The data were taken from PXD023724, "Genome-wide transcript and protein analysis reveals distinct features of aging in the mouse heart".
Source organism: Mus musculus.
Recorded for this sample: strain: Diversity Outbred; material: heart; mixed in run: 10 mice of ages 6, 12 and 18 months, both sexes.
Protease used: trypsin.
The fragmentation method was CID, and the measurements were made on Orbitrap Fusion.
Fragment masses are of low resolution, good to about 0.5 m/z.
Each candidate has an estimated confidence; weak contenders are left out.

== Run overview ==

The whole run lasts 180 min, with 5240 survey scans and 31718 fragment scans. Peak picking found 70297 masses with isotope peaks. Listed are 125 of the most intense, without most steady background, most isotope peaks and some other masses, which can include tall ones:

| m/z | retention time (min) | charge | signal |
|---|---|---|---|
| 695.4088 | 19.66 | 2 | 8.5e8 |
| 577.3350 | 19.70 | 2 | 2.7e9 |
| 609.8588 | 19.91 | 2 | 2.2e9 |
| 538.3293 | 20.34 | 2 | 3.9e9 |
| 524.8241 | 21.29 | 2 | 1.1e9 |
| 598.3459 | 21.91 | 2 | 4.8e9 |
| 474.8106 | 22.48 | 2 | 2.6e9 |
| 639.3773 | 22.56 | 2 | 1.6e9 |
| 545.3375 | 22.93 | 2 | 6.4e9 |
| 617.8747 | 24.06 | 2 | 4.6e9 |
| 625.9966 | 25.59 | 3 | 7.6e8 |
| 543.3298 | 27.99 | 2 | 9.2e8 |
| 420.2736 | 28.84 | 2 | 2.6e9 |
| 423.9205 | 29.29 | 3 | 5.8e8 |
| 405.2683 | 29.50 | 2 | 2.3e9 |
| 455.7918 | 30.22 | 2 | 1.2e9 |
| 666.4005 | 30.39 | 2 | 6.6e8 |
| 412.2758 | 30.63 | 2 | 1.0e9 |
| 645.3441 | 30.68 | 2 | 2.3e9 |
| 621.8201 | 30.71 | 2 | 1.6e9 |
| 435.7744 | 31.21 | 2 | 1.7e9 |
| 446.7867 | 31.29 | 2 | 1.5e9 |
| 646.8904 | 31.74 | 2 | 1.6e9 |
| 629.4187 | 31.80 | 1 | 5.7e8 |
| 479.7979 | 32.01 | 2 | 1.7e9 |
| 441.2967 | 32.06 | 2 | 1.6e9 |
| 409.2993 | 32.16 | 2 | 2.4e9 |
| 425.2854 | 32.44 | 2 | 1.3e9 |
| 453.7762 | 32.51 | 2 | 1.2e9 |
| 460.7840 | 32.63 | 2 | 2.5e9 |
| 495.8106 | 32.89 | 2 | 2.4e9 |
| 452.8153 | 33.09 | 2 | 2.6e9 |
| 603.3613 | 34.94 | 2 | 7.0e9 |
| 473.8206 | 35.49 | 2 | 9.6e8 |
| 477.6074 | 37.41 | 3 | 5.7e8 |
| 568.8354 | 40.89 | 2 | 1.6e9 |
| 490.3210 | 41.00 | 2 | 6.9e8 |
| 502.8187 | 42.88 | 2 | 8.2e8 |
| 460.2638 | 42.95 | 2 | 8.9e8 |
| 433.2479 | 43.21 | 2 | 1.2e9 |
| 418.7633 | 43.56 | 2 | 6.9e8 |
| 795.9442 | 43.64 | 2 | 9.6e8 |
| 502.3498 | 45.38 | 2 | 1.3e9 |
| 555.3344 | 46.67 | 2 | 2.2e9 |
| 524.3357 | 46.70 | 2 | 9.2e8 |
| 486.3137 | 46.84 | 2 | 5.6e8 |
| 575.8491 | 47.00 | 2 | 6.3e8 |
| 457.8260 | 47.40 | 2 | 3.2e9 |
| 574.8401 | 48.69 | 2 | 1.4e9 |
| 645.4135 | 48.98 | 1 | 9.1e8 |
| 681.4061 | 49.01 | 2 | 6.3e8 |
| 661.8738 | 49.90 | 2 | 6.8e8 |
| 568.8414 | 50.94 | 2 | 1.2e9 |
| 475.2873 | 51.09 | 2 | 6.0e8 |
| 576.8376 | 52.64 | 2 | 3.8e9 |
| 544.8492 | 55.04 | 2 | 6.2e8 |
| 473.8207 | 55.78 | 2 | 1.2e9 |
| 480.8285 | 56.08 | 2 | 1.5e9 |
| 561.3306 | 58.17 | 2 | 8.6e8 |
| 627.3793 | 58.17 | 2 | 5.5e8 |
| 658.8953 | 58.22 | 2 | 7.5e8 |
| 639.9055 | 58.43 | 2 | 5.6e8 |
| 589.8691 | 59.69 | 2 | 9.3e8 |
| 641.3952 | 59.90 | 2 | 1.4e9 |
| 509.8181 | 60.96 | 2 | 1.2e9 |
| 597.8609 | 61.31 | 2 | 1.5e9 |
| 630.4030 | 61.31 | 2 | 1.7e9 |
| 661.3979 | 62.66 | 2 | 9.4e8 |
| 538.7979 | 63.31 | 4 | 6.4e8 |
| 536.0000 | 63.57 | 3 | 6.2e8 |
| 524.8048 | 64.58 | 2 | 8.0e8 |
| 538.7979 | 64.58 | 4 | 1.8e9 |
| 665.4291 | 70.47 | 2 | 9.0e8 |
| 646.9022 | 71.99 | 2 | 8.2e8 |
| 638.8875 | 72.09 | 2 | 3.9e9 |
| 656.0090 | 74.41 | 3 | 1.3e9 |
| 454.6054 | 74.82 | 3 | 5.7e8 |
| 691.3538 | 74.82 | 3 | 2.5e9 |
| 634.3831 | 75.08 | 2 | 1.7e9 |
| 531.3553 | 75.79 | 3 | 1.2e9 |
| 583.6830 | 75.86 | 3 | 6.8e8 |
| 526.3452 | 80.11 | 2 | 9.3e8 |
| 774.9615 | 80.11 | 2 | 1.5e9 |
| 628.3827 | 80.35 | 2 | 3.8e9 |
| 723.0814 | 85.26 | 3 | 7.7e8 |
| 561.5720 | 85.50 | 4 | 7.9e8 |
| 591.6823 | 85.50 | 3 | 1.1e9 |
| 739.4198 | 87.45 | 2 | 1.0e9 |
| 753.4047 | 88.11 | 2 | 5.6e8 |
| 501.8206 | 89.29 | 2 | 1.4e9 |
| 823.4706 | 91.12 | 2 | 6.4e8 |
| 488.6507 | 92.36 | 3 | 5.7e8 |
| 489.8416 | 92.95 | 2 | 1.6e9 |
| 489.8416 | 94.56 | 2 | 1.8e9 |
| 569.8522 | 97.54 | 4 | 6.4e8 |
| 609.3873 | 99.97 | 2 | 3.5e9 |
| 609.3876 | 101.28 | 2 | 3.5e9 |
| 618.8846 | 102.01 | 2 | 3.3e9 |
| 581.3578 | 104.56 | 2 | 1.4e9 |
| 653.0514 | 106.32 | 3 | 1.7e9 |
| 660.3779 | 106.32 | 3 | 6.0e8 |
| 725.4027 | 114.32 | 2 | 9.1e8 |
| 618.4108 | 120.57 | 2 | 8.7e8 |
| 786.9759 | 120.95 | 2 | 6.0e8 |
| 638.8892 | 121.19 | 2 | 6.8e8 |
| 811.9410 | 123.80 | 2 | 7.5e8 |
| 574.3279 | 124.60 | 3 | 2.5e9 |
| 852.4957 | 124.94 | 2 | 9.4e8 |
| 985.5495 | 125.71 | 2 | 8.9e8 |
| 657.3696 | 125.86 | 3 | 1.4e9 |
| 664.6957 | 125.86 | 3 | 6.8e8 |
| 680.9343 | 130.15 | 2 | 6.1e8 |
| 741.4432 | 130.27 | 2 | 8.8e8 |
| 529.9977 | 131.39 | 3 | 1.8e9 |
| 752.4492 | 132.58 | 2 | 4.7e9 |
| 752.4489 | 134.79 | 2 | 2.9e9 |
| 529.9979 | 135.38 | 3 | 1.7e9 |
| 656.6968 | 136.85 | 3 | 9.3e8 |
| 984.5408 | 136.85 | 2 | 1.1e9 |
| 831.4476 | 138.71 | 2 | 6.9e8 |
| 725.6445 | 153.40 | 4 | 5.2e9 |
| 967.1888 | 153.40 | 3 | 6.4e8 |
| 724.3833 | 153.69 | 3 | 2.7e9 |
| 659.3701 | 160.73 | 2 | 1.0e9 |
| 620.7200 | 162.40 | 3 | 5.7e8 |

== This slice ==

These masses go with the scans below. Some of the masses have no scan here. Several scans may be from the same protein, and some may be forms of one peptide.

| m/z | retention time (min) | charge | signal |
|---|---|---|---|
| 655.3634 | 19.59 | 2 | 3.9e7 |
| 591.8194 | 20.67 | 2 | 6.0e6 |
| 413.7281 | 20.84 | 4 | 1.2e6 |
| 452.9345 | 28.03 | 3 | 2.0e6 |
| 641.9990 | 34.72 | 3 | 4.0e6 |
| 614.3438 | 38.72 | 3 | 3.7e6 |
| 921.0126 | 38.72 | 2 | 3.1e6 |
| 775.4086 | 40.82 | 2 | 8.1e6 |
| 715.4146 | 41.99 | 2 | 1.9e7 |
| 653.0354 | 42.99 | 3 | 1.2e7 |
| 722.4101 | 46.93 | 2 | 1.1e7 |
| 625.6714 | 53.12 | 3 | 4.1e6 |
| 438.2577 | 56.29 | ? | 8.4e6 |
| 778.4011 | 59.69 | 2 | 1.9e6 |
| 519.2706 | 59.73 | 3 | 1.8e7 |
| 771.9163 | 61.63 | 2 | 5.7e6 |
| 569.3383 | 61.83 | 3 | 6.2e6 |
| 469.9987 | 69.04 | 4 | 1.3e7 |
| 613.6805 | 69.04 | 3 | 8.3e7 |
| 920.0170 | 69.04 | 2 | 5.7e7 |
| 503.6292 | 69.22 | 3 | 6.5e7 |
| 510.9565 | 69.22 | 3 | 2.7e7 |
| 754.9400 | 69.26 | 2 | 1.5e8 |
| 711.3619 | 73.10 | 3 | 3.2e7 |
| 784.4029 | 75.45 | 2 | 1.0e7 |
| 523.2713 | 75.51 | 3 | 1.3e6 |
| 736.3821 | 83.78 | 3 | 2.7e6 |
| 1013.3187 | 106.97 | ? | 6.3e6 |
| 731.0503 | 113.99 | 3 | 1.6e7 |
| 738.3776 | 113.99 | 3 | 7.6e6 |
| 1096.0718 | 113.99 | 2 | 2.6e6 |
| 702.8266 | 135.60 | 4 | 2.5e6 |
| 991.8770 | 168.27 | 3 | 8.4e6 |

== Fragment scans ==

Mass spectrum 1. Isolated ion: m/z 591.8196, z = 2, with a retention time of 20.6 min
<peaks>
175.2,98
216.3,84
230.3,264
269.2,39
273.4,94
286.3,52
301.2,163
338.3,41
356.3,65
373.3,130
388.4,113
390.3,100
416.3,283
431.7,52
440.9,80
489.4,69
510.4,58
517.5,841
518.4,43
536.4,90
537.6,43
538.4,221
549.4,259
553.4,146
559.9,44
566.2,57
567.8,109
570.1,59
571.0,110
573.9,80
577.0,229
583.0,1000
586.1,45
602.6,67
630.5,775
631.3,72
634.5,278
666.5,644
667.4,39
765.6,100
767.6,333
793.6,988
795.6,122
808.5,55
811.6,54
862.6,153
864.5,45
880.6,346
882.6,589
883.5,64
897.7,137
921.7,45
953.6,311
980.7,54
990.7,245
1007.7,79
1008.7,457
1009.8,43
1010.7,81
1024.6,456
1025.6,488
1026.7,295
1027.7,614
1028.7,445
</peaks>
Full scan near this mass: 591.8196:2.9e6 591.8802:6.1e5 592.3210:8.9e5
Leading candidate: [TMT6plex]-ASEIYSQR [secure, 99%]
Ions assigned: 175.2 y1, 273.4 a1, 286.3 y2-NH3, 301.2 b1, 373.3 y3-NH3, 388.4 b2, 390.3 y3, 489.4 a3, 517.5 b3, 518.4 b3 13C, 536.4 y4-NH3, 537.6 y4-NH3 13C, 553.4 y4, 583.0 p-H2O++, 602.6 a4, 630.5 b4, 666.5 y5, 667.4 y5 13C, 765.6 a5, 793.6 b5, 795.6 y6, 862.6 b6-H2O, 864.5 y7-H2O, 880.6 b6, 882.6 y7, 883.5 y7 13C, 980.7 a7, 990.7 b7-H2O, 1008.7 b7, 1009.8 b7 13C

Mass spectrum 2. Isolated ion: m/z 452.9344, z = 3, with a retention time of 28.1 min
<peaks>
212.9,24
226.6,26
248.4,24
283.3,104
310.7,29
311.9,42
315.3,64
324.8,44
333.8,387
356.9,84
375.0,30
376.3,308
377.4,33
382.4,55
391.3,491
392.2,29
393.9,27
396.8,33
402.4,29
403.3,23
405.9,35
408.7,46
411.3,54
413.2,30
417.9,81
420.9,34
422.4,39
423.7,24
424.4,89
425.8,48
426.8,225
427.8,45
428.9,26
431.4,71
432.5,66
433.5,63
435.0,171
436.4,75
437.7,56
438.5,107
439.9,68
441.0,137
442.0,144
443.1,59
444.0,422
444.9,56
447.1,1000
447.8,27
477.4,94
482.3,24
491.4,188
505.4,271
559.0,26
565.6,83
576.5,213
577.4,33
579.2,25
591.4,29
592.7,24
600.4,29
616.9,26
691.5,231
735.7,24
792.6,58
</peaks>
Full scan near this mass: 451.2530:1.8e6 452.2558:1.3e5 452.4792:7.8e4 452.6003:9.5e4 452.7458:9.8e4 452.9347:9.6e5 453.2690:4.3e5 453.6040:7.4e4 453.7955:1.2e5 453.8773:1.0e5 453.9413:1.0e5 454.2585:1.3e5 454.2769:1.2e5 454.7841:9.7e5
Leading candidate: [TMT6plex]-IVHSDAEK[TMT6plex] [secure, 98%]
Ions assigned: 315.3 a1, 333.8 b4++, 376.3 y1, 377.4 y1 13C, 391.3 b5++, 417.9 b6-H2O++, 424.4 b2-H2O, 426.8 b6++, 447.1 p-H2O+++, 491.4 b7++, 505.4 y2, 576.5 y3, 577.4 y3 13C, 691.5 y4

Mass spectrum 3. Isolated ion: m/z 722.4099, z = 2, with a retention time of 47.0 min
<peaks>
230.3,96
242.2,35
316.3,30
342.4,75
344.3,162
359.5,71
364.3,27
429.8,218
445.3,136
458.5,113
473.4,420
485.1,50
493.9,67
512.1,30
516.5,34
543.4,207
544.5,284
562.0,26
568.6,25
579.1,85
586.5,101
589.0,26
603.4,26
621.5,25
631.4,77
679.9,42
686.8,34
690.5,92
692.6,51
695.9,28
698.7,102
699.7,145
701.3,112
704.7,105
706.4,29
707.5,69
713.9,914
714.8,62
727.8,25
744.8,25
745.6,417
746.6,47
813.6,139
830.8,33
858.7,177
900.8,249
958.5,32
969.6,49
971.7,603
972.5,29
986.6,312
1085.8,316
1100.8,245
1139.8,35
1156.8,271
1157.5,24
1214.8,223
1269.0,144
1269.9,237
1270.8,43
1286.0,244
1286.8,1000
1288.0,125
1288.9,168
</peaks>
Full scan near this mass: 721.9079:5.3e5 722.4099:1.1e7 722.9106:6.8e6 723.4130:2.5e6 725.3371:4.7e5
Leading candidate: [TMT6plex]-NEASNLQVAIR [secure, 99%]
Ions assigned: 316.3 a1, 342.4 y3-NH3, 344.3 b1, 359.5 y3, 445.3 a2, 458.5 y4, 473.4 b2, 516.5 a3, 544.5 b3, 586.5 y5, 631.4 b4, 699.7 y6, 713.9 p-H2O++, 745.6 b5, 746.6 b5 13C, 813.6 y7, 858.7 b6, 900.8 y8, 969.6 b7-NH3, 971.7 y9, 972.5 y9 13C, 986.6 b7, 1085.8 b8, 1100.8 y10, 1139.8 b9-NH3, 1156.8 b9, 1269.9 b10, 1270.8 b10 13C

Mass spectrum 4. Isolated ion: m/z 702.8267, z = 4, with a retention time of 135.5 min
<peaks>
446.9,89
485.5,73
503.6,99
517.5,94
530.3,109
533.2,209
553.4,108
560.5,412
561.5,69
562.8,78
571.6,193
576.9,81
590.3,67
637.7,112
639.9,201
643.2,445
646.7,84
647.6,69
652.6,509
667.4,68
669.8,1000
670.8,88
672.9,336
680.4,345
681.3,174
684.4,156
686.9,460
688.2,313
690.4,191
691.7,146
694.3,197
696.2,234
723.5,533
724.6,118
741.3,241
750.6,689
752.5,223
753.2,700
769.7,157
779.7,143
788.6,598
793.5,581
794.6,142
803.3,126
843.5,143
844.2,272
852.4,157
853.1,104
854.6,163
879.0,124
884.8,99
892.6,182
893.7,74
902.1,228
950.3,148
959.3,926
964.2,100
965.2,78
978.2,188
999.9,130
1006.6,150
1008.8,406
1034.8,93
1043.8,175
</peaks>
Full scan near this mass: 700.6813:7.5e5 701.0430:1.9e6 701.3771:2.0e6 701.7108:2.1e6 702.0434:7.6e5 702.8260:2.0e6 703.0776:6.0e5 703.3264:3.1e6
Leading candidate: [TMT6plex]-DGDYIVNVQPIDDGWMYGTVQR, carrying a calcium ion in place of two protons (+37.947 Da) at an undetermined site [probable, 90%]
Ions assigned: 485.5 y4-H2O, 503.6 y4, 517.5 b3, 560.5 y5, 561.5 y5 13C, 680.4 b4, 681.3 b4 13C, 723.5 y6, 724.6 y6 13C, 788.6 y13++, 793.5 b5, 794.6 b5 13C, 852.4 y14++, 854.6 y7, 892.6 b6, 893.7 b6 13C, 902.1 y15++, 959.3 y16++, 978.2 b15++, 1006.6 b7, 1008.8 y17++, 1043.8 b16++

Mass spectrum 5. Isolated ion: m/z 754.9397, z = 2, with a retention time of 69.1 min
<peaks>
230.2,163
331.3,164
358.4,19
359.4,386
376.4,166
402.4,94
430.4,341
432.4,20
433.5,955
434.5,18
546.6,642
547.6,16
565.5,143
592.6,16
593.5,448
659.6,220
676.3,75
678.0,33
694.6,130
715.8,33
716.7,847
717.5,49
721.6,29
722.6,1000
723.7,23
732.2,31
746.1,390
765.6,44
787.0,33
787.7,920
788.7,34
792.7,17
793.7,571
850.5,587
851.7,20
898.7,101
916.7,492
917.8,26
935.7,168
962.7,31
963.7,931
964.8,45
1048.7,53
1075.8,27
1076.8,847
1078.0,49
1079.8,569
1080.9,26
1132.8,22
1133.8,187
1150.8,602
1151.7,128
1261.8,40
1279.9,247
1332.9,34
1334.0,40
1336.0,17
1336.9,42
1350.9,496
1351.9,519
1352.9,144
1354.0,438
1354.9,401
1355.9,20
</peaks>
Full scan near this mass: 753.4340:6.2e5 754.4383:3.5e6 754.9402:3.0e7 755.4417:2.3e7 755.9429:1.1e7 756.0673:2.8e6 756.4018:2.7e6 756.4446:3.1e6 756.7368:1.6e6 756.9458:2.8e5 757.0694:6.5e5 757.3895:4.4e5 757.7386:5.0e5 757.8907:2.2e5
Leading candidate: [TMT6plex]-EAYEAGLIGK[TMT6plex] [secure, 99%]
Ions assigned: 331.3 a1, 359.4 b1, 376.4 y1, 402.4 a2, 430.4 b2, 433.5 y2, 434.5 y2 13C, 546.6 y3, 547.6 y3 13C, 565.5 a3, 593.5 b3, 659.6 y4, 694.6 a4, 716.7 y5, 717.5 y5 13C, 722.6 b4, 723.7 b4 13C, 746.1 p-H2O++, 765.6 a5, 787.7 y6, 788.7 y6 13C, 793.7 b5, 850.5 b6, 851.7 b6 13C, 898.7 y7-H2O, 916.7 y7, 917.8 y7 13C, 935.7 a7, 963.7 b7, 964.8 b7 13C, 1048.7 a8, 1076.8 b8, 1079.8 y8, 1080.9 y8 13C, 1132.8 y9-H2O, 1133.8 b9, 1150.8 y9, 1151.7 y9 13C

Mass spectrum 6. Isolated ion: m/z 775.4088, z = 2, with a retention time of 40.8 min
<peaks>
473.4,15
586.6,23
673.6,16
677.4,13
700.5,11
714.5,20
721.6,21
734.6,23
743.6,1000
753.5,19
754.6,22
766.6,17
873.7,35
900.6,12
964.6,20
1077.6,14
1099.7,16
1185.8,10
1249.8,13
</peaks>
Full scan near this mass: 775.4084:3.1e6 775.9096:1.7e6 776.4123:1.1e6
Leading candidate: [TMT6plex]-ATALSVTPEM[Oxidation]ER [probable, 90%]
Ions assigned: 473.4 b3, 586.6 b4, 673.6 b5, 677.4 y5, 754.6 b6-H2O, 873.7 b7, 1099.7 b9

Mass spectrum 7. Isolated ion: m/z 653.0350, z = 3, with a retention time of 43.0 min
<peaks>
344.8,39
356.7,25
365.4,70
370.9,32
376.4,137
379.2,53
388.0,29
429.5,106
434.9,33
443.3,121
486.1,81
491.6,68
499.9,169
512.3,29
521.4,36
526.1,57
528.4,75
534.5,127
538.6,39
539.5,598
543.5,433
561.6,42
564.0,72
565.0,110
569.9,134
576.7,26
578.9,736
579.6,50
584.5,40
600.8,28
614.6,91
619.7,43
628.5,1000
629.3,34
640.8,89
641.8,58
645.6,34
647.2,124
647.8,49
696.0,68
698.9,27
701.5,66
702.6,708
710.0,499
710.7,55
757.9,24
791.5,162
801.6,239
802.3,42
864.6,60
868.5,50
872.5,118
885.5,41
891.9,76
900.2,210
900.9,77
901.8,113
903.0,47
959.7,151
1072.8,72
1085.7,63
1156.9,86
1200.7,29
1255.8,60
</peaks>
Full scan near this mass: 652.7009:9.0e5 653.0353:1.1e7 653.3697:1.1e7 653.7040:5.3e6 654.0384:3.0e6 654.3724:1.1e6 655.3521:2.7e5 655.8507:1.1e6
Leading candidate: [TMT6plex]-RNQEQLSAVYYK[TMT6plex] [secure, 99%]
Ions assigned: 376.4 y1, 443.3 b5++, 499.9 b6++, 521.4 y2-H2O, 534.5 b7-H2O++, 539.5 y2, 543.5 b7++, 569.9 b8-H2O++, 578.9 b8++, 628.5 b3 or b9++, 647.2 p-H2O+++, 702.6 y3, 710.0 b10++, 791.5 b11++, 801.6 y4, 868.5 b5-NH3, 872.5 y5, 885.5 b5, 959.7 y6, 1072.8 y7, 1085.7 b7, 1200.7 y8, 1255.8 b9

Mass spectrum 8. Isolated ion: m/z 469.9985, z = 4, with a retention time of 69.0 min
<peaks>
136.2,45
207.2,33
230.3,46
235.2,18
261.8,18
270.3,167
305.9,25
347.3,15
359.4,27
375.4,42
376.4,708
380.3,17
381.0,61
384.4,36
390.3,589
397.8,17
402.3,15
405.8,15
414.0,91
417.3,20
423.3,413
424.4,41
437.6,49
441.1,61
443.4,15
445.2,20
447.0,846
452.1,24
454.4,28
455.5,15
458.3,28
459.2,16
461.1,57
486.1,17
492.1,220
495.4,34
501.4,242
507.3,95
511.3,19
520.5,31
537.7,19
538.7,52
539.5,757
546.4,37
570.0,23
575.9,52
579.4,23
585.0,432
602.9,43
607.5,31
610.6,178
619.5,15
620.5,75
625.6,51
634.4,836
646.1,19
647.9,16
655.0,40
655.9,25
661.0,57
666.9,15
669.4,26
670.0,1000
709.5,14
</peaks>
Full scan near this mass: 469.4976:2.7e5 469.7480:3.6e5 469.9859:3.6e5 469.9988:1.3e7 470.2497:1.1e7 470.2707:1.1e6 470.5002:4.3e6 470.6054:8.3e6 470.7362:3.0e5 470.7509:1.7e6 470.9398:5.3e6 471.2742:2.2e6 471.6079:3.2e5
Leading candidate: [TMT6plex]-EVSQLQSEVAYK[TMT6plex] and a calcium ion in place of two protons (+37.947 Da), position not fixed by the fragments [probable, 90%]
Ions assigned: 136.2 immonium Y, 270.3 y2++, 376.4 y1, 501.4 b7++, 539.5 y2, 546.4 y7++, 585.0 b8++, 602.9 y8++, 610.6 y3, 634.4 b9++, 670.0 b10++

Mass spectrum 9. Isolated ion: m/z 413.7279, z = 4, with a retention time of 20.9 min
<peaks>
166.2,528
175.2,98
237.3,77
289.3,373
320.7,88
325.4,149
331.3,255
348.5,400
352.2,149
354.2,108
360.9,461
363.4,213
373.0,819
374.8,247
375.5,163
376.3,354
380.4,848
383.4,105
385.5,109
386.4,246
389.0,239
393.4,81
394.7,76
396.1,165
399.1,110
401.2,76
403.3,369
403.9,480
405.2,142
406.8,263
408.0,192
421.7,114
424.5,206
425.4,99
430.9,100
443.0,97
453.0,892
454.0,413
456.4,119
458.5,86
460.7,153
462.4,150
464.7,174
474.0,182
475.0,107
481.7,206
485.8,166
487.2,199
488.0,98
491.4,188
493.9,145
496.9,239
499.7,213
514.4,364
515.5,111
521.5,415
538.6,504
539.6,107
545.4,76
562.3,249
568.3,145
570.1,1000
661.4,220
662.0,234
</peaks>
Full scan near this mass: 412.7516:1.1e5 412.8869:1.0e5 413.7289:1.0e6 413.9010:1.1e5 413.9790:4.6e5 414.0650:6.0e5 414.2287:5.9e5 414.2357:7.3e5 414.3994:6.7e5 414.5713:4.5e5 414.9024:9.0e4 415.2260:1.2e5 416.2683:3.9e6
Leading candidate: [TMT6plex]-GVQPHVVEMDRR [secure, 99%]
Ions assigned: 175.2 y1, 289.3 y4++, 331.3 y2, 380.4 y9+++, 386.4 b2, 403.3 y6++, 424.5 b6++, 453.0 y7++, 474.0 b7++, 514.4 b3, 515.5 b3 13C, 521.5 y8++, 538.6 b8++, 570.1 y9++, 661.4 b10++

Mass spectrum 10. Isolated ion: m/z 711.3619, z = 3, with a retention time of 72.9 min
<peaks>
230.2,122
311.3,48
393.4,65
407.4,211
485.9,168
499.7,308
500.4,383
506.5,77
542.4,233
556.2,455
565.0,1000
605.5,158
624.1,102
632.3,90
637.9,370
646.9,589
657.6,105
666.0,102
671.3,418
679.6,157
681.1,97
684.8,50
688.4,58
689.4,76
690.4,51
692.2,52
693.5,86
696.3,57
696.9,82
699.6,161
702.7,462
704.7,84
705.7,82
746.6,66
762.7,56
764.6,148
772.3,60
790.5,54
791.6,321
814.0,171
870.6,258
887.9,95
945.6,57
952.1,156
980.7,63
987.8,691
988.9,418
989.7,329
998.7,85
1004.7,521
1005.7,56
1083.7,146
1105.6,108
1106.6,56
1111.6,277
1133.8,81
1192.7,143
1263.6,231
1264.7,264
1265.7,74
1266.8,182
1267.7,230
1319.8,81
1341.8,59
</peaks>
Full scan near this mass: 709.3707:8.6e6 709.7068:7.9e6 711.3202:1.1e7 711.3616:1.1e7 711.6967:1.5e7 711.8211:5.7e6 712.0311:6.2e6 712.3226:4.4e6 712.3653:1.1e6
Leading candidate: [TMT6plex]-YLVVNADEGEPGTC[Carbamidomethyl]K[TMT6plex] + a sodium ion in place of a proton (+21.982 Da) (site open) [probable, 90%]
Ions assigned: 393.4 b1, 500.4 y7++, 506.5 b2, 565.0 y8++, 605.5 b3, 671.3 b10++, 704.7 b4, 764.6 y12++, 791.6 y5, 814.0 y13++, 870.6 y14++, 1004.7 b7, 1005.7 b7 13C, 1111.6 y8-NH3, 1133.8 b8, 1341.8 b10

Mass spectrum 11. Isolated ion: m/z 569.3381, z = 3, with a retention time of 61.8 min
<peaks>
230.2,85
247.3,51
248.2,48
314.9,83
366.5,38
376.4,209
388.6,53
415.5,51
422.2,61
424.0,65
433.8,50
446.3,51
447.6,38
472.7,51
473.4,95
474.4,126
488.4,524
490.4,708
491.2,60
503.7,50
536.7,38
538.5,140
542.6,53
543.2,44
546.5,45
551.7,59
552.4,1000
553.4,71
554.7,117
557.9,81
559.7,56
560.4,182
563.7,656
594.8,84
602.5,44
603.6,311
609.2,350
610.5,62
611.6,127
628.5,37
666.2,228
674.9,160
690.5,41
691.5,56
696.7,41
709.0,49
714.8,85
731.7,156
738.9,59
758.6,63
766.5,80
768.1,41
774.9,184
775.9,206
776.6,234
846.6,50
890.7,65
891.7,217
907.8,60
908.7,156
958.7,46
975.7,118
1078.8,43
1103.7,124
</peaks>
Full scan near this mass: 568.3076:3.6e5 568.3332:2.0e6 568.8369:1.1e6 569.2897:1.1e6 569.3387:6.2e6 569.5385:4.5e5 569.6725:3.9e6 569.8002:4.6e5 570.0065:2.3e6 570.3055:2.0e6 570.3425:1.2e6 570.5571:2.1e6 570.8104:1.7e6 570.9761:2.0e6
Leading candidate: [TMT6plex]-RIEFAEQINK[TMT6plex] [secure, 99%]
Ions assigned: 314.9 b3++, 376.4 y1, 424.0 b5++, 473.4 y2-NH3, 488.4 b6++, 490.4 y2, 491.2 y2 13C, 552.4 b7++, 563.7 p-H2O+++, 603.6 y3, 609.2 b8++, 610.5 b3-H2O, 628.5 b3, 666.2 b9++, 731.7 y4, 758.6 b4-NH3, 846.6 b5, 958.7 b6-NH3, 975.7 b6, 1078.8 y7, 1103.7 b7

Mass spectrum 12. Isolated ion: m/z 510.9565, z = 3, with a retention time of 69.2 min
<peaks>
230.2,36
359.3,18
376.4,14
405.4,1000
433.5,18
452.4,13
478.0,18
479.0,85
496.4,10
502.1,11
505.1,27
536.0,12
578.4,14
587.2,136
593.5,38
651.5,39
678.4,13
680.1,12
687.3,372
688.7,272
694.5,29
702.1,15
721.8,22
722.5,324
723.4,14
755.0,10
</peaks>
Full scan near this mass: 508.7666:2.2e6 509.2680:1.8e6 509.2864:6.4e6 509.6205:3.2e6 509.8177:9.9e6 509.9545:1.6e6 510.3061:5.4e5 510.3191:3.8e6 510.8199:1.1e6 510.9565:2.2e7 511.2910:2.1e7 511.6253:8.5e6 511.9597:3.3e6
Leading candidate: none found

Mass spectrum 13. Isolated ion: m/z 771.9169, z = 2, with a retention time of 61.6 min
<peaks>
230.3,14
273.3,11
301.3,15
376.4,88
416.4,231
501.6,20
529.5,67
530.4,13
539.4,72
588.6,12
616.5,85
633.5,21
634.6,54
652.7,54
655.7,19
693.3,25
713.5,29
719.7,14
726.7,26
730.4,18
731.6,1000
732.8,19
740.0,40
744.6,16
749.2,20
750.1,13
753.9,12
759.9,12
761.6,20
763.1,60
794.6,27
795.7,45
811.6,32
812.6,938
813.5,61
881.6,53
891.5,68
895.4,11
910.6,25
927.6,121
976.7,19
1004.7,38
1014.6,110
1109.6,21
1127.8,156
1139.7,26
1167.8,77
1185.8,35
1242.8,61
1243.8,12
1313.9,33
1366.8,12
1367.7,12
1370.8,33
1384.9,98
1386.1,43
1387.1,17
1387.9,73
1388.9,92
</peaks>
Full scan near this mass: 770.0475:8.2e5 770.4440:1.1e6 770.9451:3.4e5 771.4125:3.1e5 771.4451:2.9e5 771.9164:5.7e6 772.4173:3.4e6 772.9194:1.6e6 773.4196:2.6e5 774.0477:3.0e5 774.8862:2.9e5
Leading candidate: [TMT6plex]-ADLSN[Deamidated]C[Carbamidomethyl]LYK[TMT6plex] [secure, 99%]
Ions assigned: 301.3 b1, 376.4 y1, 416.4 b2, 529.5 b3, 530.4 b3 13C, 539.4 y2, 616.5 b4, 634.6 y3-H2O, 652.7 y3, 713.5 b5-H2O, 731.6 b5, 763.1 p-H2O++, 794.6 y4-H2O, 795.7 y4-NH3, 812.6 y4, 813.5 y4 13C, 891.5 b6, 910.6 y5-NH3, 927.6 y5, 1004.7 b7, 1014.6 y6, 1109.6 y7-H2O, 1127.8 y7, 1139.7 a8, 1167.8 b8, 1242.8 y8, 1243.8 y8 13C

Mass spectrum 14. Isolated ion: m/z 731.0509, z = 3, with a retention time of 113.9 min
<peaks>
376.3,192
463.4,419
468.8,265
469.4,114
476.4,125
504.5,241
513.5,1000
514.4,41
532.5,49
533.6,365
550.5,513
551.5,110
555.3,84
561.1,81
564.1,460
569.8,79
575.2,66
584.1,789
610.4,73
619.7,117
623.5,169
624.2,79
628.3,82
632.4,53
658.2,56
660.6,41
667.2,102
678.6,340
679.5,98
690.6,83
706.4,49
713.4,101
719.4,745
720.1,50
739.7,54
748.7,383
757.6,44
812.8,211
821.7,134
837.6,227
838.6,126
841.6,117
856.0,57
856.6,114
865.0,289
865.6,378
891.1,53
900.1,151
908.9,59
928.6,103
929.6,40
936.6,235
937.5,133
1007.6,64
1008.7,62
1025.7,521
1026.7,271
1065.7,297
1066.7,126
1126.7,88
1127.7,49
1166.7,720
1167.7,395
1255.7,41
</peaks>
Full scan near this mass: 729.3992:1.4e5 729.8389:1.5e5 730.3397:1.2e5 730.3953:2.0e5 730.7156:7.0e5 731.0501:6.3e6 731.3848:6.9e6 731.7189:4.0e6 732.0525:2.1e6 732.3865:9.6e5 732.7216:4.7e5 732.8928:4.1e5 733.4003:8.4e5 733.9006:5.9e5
Leading candidate: [TMT6plex]-SMLEFVETPSYQSSK[TMT6plex] [secure, 99%]
Ions assigned: 376.3 y1, 463.4 y2, 468.8 b6++, 504.5 y7-H2O++, 513.5 y7++, 532.5 y3-H2O, 533.6 b7++, 550.5 y3, 551.5 y3 13C, 564.1 y8++, 584.1 b8++, 623.5 b9-H2O++, 628.3 y9++, 632.4 b9++, 660.6 y4-H2O, 667.2 b10-H2O++, 678.6 y4, 679.5 y4 13C, 690.6 b4, 748.7 b11-H2O++, 757.6 b11++, 821.7 b12++, 837.6 b5, 838.6 b5 13C, 841.6 y5, 856.0 b13-H2O++, 865.0 b13++, 928.6 y6, 929.6 y6 13C, 936.6 b6, 937.5 b6 13C, 1007.6 y7-H2O, 1025.7 y7, 1026.7 y7 13C, 1065.7 b7, 1066.7 b7 13C, 1126.7 y8, 1127.7 y8 13C, 1166.7 b8, 1167.7 b8 13C, 1255.7 y9

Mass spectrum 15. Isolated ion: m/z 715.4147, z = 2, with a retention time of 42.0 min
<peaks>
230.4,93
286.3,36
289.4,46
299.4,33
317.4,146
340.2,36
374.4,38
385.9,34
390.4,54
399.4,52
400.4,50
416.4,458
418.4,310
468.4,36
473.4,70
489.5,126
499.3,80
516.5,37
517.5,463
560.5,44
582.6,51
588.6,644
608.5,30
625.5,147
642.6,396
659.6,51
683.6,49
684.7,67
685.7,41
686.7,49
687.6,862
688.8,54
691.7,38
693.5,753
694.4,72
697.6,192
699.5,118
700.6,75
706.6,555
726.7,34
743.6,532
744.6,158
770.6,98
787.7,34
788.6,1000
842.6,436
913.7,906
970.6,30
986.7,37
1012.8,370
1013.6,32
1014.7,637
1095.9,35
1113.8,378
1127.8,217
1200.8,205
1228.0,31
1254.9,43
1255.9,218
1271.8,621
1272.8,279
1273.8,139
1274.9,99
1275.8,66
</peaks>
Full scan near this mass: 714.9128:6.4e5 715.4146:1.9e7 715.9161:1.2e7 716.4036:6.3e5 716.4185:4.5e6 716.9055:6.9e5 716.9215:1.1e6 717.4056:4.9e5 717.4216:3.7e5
Leading candidate: [TMT6plex]-STVAVTPEIQR [secure, 99%]
Ions assigned: 286.3 y2-NH3, 289.4 a1, 317.4 b1, 390.4 a2, 399.4 y3-NH3, 416.4 y3, 418.4 b2, 489.5 a3, 517.5 b3, 560.5 a4, 588.6 b4, 625.5 y5-NH3, 642.6 y5, 659.6 a5, 687.6 b5, 706.6 p-H2O++, 743.6 y6, 744.6 y6 13C, 770.6 b6-H2O, 788.6 b6, 842.6 y7, 913.7 y8, 986.7 a8, 1012.8 y9, 1013.6 y9 13C, 1014.7 b8, 1095.9 y10-H2O, 1113.8 y10, 1127.8 b9, 1255.9 b10

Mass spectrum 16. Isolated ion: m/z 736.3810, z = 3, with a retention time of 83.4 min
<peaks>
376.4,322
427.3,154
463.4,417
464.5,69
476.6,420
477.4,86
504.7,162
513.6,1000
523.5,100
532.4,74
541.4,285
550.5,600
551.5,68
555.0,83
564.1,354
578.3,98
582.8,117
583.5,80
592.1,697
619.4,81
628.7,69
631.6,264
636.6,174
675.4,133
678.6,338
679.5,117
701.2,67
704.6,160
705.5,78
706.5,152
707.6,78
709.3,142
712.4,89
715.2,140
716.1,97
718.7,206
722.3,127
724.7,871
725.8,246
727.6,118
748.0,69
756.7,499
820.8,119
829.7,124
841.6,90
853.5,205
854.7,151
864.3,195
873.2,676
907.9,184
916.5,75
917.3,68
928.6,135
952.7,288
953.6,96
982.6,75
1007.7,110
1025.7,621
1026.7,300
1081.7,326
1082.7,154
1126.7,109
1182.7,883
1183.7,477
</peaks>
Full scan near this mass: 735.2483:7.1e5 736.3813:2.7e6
Relative to scan 14, this peptide measures about 15.99 Da heavier. Shared peaks include scan 14's y4, y5, y6, y7, y7++, y8, y8++ and y9++. Shifted by that mass, divided by the ion's charge: that scan's b4 to 706.5, b5 to 853.5, b6 to 952.7, b7 to 1081.7, b7++ to 541.4.
Leading candidate: [TMT6plex]-SM[Oxidation]LEFVETPSYQSSK[TMT6plex] [secure, 99%]
Ions assigned: 376.4 y1, 463.4 y2, 513.6 y7++, 541.4 b7++, 550.5 y3, 551.5 y3 13C, 555.0 y8-H2O++, 564.1 y8++, 592.1 b8++, 628.7 y9++, 631.6 b9-H2O++, 678.6 y4, 679.5 y4 13C, 706.5 b4, 707.6 b4 13C, 756.7 b11-H2O++, 829.7 b12++, 841.6 y5, 853.5 b5, 873.2 b13++, 916.5 b14++, 928.6 y6, 952.7 b6, 953.6 b6 13C, 1007.7 y7-H2O, 1025.7 y7, 1026.7 y7 13C, 1081.7 b7, 1082.7 b7 13C, 1126.7 y8, 1182.7 b8, 1183.7 b8 13C

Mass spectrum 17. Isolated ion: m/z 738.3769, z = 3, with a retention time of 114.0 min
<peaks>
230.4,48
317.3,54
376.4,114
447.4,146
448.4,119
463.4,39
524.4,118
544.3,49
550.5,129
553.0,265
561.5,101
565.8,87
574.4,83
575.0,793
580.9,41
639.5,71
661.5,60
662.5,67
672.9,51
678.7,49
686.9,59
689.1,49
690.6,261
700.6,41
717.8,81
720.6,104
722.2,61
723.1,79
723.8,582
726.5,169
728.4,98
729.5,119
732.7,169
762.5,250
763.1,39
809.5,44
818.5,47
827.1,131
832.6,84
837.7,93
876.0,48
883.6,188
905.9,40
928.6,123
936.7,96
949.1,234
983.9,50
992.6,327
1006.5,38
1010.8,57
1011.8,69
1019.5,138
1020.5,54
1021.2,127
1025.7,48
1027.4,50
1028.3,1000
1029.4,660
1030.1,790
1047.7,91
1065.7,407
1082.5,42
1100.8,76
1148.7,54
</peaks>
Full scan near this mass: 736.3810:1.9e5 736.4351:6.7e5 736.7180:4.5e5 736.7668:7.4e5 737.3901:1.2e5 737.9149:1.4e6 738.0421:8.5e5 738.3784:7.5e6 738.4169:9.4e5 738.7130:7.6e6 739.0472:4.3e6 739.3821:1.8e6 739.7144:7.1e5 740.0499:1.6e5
Leading candidate: unidentified

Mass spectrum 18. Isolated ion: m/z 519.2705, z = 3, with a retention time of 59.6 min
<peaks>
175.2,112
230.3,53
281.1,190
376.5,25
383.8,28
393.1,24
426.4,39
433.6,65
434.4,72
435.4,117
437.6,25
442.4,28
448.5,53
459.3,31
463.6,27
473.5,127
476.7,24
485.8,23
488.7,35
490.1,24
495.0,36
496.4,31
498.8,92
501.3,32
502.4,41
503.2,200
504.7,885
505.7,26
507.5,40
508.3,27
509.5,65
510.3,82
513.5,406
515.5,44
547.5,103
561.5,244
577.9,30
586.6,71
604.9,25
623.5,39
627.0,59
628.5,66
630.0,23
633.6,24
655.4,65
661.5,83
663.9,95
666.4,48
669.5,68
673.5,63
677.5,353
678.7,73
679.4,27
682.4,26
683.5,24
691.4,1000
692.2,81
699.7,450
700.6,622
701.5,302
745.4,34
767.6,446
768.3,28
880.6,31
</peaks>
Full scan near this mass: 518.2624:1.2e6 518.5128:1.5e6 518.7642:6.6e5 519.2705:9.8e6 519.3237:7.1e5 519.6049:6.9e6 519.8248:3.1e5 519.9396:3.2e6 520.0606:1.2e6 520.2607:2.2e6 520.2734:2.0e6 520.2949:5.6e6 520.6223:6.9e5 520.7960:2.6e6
Compared with scan 6, the neutral mass is about 5.99 Da heavier. Recurring here: that scan's b3, b4 and b5.
Leading candidate: [TMT6plex]-ATALSVTPEMER plus a sodium ion in place of a proton (+21.982 Da), site not determined [probable, 90%]
Ions assigned: 175.2 y1, 435.4 y3, 442.4 y7++, 473.5 b3, 513.5 p-H2O+++, 561.5 b9++, 577.9 y10++, 586.6 b4, 627.0 b10++, 628.5 y11++, 666.4 y5-NH3, 673.5 b5, 691.4 b11++

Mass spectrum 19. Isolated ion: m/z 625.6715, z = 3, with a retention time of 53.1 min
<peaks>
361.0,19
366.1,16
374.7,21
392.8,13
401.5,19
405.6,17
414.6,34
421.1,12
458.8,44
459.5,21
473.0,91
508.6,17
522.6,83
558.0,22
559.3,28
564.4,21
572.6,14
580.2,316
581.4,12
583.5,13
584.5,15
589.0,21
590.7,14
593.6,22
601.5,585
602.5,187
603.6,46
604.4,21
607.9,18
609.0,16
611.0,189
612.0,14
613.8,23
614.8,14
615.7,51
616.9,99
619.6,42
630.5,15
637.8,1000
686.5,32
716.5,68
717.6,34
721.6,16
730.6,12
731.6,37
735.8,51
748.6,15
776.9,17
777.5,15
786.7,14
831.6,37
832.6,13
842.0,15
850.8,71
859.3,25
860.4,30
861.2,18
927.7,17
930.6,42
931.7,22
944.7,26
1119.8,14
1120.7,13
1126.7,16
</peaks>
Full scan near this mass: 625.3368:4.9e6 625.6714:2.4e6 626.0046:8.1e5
Leading candidate: [TMT6plex]-GRGFTPVVDDPVTER with an M+1 precursor [secure, 99%]
Ions assigned: 473.0 b7++, 522.6 b8++, 580.2 b9++, 601.5 y5, 602.5 y5 13C, 637.8 b10++, 731.6 b5-NH3, 735.8 b12++, 831.6 y7, 832.6 y7 13C, 930.6 y8, 931.7 y8 13C, 944.7 b7

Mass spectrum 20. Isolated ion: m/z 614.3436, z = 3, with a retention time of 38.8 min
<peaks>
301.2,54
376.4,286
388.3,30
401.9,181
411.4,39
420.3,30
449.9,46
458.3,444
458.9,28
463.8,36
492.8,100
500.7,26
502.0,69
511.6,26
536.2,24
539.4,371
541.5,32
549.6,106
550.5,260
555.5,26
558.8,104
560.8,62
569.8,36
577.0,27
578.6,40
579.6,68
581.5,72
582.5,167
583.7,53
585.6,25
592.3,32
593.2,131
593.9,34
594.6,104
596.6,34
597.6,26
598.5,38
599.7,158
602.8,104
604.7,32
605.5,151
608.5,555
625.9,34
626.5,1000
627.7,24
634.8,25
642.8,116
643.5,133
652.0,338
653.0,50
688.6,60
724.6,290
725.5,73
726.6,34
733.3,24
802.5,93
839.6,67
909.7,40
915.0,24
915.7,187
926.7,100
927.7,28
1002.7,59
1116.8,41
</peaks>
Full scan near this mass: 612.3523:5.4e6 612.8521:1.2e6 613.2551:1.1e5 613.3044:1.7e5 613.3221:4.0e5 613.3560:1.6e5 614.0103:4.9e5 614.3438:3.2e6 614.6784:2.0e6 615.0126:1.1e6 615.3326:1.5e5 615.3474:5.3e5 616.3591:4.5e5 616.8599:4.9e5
Leading candidate: [TMT6plex]-TTQQNISNVSYK[TMT6plex] [secure, 99%]
Ions assigned: 376.4 y1, 401.9 b5++, 420.3 y5++, 458.3 b6++, 463.8 y6++, 492.8 b7-H2O++, 502.0 b7++, 539.4 y2, 558.8 b8++, 599.7 b9-H2O++, 626.5 y3, 627.7 y3 13C, 652.0 b10++, 688.6 b4, 724.6 b11-H2O++, 802.5 b5, 839.6 y5, 915.7 b6, 926.7 y6, 927.7 y6 13C, 1002.7 b7, 1116.8 b8

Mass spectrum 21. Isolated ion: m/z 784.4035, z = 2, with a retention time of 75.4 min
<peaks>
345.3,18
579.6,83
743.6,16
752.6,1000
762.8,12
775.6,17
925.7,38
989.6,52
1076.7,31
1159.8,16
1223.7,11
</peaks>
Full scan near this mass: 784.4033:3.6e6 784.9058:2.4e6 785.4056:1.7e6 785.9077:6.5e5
Leading candidate: [TMT6plex]-DM[Oxidation]PATIDSVFAR [probable, 90%]
Ions assigned: 345.3 b1, 579.6 y5, 989.6 b7, 1223.7 y11

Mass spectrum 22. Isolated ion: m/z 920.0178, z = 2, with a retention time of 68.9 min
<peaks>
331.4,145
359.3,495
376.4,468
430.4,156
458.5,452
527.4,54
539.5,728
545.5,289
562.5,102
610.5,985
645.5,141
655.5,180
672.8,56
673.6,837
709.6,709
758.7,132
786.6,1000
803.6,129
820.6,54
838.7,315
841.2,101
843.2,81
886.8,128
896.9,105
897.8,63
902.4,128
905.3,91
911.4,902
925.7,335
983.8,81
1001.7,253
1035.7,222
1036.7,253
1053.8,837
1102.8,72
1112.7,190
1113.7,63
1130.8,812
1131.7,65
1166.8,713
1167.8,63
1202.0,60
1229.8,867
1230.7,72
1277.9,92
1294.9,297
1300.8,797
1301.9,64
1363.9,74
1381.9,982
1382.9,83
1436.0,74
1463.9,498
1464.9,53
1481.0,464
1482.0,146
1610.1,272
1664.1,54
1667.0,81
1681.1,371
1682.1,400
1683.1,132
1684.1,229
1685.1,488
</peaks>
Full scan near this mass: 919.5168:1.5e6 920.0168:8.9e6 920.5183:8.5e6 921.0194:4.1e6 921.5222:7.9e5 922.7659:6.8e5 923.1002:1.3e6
Relative to scan 8, this peptide measures about 37.94 Da lighter. Recurring here: that scan's y1, y2 and y3.
Leading candidate: [TMT6plex]-EVSQLQSEVAYK[TMT6plex] [secure, 99%]
Ions assigned: 331.4 a1, 359.3 b1, 376.4 y1, 430.4 a2, 458.5 b2, 539.5 y2, 545.5 b3, 610.5 y3, 645.5 a4, 655.5 b4-H2O, 673.6 b4, 709.6 y4, 758.7 a5, 786.6 b5, 820.6 y5-H2O, 838.7 y5, 911.4 p-H2O++, 925.7 y6, 983.8 b7-H2O, 1001.7 b7, 1035.7 y7-H2O, 1036.7 y7-NH3, 1053.8 y7, 1102.8 a8, 1112.7 b8-H2O, 1130.8 b8, 1131.7 b8 13C, 1166.8 y8, 1167.8 y8 13C, 1202.0 a9, 1229.8 b9, 1230.7 b9 13C, 1277.9 y9-NH3, 1294.9 y9, 1300.8 b10, 1301.9 b10 13C, 1363.9 y10-H2O, 1381.9 y10, 1382.9 y10 13C, 1436.0 a11, 1463.9 b11, 1464.9 b11 13C, 1481.0 y11, 1482.0 y11 13C

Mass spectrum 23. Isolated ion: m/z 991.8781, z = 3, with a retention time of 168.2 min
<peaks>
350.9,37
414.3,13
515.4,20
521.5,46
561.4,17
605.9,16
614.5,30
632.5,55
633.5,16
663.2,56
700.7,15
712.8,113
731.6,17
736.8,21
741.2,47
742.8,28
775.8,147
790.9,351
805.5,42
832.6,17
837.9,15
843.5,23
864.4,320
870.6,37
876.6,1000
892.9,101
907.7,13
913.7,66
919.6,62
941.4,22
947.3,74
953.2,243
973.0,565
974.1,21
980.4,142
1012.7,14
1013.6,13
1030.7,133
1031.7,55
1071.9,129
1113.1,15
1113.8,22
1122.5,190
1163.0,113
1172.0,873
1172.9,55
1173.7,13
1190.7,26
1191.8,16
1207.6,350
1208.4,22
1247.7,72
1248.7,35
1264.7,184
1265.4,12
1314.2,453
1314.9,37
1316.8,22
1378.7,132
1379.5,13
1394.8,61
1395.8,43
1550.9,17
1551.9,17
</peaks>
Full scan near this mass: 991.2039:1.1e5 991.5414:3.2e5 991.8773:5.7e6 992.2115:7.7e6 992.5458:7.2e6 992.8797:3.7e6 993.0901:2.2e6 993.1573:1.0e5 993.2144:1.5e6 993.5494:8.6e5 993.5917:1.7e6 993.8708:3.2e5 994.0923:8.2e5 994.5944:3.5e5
Leading candidate: [TMT6plex]-LK[TMT6plex]PPFPADVGVFGC[Carbamidomethyl]PTTVANVETV [secure, 99%]
Ions assigned: 350.9 b2++, 521.5 b5++, 614.5 y6-H2O, 632.5 y6, 633.5 y6 13C, 663.2 b8++, 712.8 b9++, 741.2 b10++, 790.9 b11++, 864.4 b12++, 892.9 b13++, 973.0 b14++, 1030.7 y10, 1031.7 y10 13C, 1071.9 b16++, 1122.5 b17++, 1163.0 b18-H2O++, 1172.0 b18++, 1190.7 y11, 1191.8 y11 13C, 1207.6 b19++, 1247.7 y12, 1248.7 y12 13C, 1264.7 b20++, 1314.2 b21++, 1378.7 b22++, 1394.8 y13, 1395.8 y13 13C, 1550.9 y15, 1551.9 y15 13C

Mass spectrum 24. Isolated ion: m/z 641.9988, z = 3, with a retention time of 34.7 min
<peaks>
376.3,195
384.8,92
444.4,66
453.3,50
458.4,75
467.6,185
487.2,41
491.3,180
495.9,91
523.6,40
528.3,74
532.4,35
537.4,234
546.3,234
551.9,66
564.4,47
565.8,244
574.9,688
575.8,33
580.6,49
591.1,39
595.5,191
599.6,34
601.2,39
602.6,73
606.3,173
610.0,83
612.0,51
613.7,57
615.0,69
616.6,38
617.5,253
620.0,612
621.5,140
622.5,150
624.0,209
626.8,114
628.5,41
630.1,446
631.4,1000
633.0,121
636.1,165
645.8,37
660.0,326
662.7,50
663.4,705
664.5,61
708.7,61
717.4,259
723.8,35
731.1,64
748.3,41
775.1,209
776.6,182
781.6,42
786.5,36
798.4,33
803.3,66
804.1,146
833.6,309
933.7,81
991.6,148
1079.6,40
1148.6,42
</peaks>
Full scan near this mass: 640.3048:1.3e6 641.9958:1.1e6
Leading candidate: [TMT6plex]-SHSGSTFGTGLGDDK[TMT6plex] [secure, 99%]
Ions assigned: 376.3 y1, 467.6 b7++ or y7++, 491.3 y2, 495.9 b8++, 537.4 b9-H2O++, 546.3 b9++, 565.8 b10-H2O++, 574.9 b10++, 606.3 y3, 620.0 y10++, 622.5 b11-H2O++, 631.4 b11++, 636.1 p-H2O+++, 660.0 b12++, 663.4 y4, 664.5 y4 13C, 717.4 b13++, 775.1 b14++, 776.6 y5, 786.5 b6, 833.6 y6, 991.6 y8, 1148.6 b10

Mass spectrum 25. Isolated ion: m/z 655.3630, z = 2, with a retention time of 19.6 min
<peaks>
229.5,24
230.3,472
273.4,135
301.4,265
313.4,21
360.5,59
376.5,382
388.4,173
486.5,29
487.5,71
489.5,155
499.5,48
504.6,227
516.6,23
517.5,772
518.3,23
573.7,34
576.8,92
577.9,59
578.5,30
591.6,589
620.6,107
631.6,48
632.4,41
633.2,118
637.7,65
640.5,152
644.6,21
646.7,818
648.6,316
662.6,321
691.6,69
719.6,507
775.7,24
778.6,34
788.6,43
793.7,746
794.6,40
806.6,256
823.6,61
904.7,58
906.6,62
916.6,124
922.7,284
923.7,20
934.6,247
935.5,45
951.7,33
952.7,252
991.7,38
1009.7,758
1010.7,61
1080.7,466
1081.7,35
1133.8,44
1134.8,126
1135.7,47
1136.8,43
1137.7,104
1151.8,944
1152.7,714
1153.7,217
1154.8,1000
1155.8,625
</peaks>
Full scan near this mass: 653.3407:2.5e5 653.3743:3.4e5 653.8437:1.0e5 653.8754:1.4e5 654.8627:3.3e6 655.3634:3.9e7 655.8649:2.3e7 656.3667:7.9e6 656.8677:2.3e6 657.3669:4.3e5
Leading candidate: [TMT6plex]-ASEMASQK[TMT6plex] [secure, 99%]
Ions assigned: 273.4 a1, 301.4 b1, 360.5 a2, 376.5 y1, 388.4 b2, 486.5 y2-H2O, 487.5 y2-NH3, 489.5 a3, 499.5 b3-H2O, 504.6 y2, 517.5 b3, 518.3 b3 13C, 573.7 y3-H2O, 591.6 y3, 620.6 a4, 644.6 y4-H2O, 646.7 p-H2O++, 648.6 b4, 662.6 y4, 691.6 a5, 719.6 b5, 775.7 y5-H2O, 778.6 a6, 788.6 b6-H2O, 793.7 y5, 794.6 y5 13C, 806.6 b6, 904.7 y6-H2O, 906.6 a7, 916.6 b7-H2O, 922.7 y6, 923.7 y6 13C, 934.6 b7, 935.5 b7 13C, 991.7 y7-H2O, 1009.7 y7, 1010.7 y7 13C

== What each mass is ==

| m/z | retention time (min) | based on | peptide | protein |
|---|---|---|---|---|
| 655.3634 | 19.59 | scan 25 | [TMT6plex]-ASEMASQK[TMT6plex] | Nebl |
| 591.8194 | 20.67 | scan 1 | [TMT6plex]-ASEIYSQR | Nebl |
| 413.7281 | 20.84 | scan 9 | [TMT6plex]-GVQPHVVEMDRR | Nebl |
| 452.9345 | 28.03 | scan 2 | [TMT6plex]-IVHSDAEK[TMT6plex] | Pnn |
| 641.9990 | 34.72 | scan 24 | [TMT6plex]-SHSGSTFGTGLGDDK[TMT6plex] | Nebl |
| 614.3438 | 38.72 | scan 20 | [TMT6plex]-TTQQNISNVSYK[TMT6plex] | Nebl |
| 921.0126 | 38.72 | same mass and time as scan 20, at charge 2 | [TMT6plex]-TTQQNISNVSYK[TMT6plex] | Nebl |
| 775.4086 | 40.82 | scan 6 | [TMT6plex]-ATALSVTPEM[Oxidation]ER | Nebl |
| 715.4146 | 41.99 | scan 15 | [TMT6plex]-STVAVTPEIQR | Nebl |
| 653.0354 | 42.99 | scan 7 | [TMT6plex]-RNQEQLSAVYYK[TMT6plex] | a variant or close relative of Nebl |
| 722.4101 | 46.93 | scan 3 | [TMT6plex]-NEASNLQVAIR | Ndufv1 |
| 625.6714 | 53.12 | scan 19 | [TMT6plex]-GRGFTPVVDDPVTER with an M+1 precursor | Nebl |
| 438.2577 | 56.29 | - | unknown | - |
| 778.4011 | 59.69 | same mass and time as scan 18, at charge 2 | [TMT6plex]-ATALSVTPEMER plus a sodium ion in place of a proton (+21.982 Da), site not determined | Nebl |
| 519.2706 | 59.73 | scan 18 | [TMT6plex]-ATALSVTPEMER plus a sodium ion in place of a proton (+21.982 Da), site not determined | Nebl |
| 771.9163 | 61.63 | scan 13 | [TMT6plex]-ADLSN[Deamidated]C[Carbamidomethyl]LYK[TMT6plex] | Nebl |
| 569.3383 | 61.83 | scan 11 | [TMT6plex]-RIEFAEQINK[TMT6plex] | Pnn |
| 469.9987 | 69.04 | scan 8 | [TMT6plex]-EVSQLQSEVAYK[TMT6plex] + a calcium ion in place of two protons (+37.947 Da) (site open) | Nebl |
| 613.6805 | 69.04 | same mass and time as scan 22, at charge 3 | [TMT6plex]-EVSQLQSEVAYK[TMT6plex] | Nebl |
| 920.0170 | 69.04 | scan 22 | [TMT6plex]-EVSQLQSEVAYK[TMT6plex] | Nebl |
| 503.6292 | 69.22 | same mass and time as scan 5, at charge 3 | [TMT6plex]-EAYEAGLIGK[TMT6plex] | Ndufv1 |
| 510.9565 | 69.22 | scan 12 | unknown | - |
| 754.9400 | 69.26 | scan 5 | [TMT6plex]-EAYEAGLIGK[TMT6plex] | Ndufv1 |
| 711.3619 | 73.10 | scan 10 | [TMT6plex]-YLVVNADEGEPGTC[Carbamidomethyl]K[TMT6plex] + a sodium ion in place of a proton (+21.982 Da) (site open) | Ndufv1 |
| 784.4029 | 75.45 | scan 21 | [TMT6plex]-DM[Oxidation]PATIDSVFAR | Nebl |
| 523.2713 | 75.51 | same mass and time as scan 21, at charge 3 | [TMT6plex]-DM[Oxidation]PATIDSVFAR | Nebl |
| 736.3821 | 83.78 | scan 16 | [TMT6plex]-SM[Oxidation]LEFVETPSYQSSK[TMT6plex] | Nebl |
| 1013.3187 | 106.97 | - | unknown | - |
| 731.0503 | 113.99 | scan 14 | [TMT6plex]-SMLEFVETPSYQSSK[TMT6plex] | Nebl |
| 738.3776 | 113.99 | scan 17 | unknown | - |
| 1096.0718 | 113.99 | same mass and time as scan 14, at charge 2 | [TMT6plex]-SMLEFVETPSYQSSK[TMT6plex] | Nebl |
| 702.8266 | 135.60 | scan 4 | [TMT6plex]-DGDYIVNVQPIDDGWMYGTVQR, carrying a calcium ion in place of two protons (+37.947 Da) at an undetermined site | Nebl |
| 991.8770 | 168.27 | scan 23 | [TMT6plex]-LK[TMT6plex]PPFPADVGVFGC[Carbamidomethyl]PTTVANVETV | Ndufv1 |

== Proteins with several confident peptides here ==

- Scans 1, 4, 6, 7, 8, 9, 13, 14, 15, 16, 18, 19, 20, 21, 22, 24 and 25: 14 peptides of Nebulette (Nebl, B7ZCI2) or of its close relatives.
- Scans 2 and 11: 2 peptides of Pinin (Pnn, O35691). These scans cover residues 270-279 and 343-350 of its 725 residues.
- Scans 3, 5, 10 and 23: 4 peptides of NADH dehydrogenase [ubiquinone] flavoprotein 1, mitochondrial (Ndufv1, Q91YT0). These scans cover residues 112-126, 164-184 and 225-248 of its 464 residues.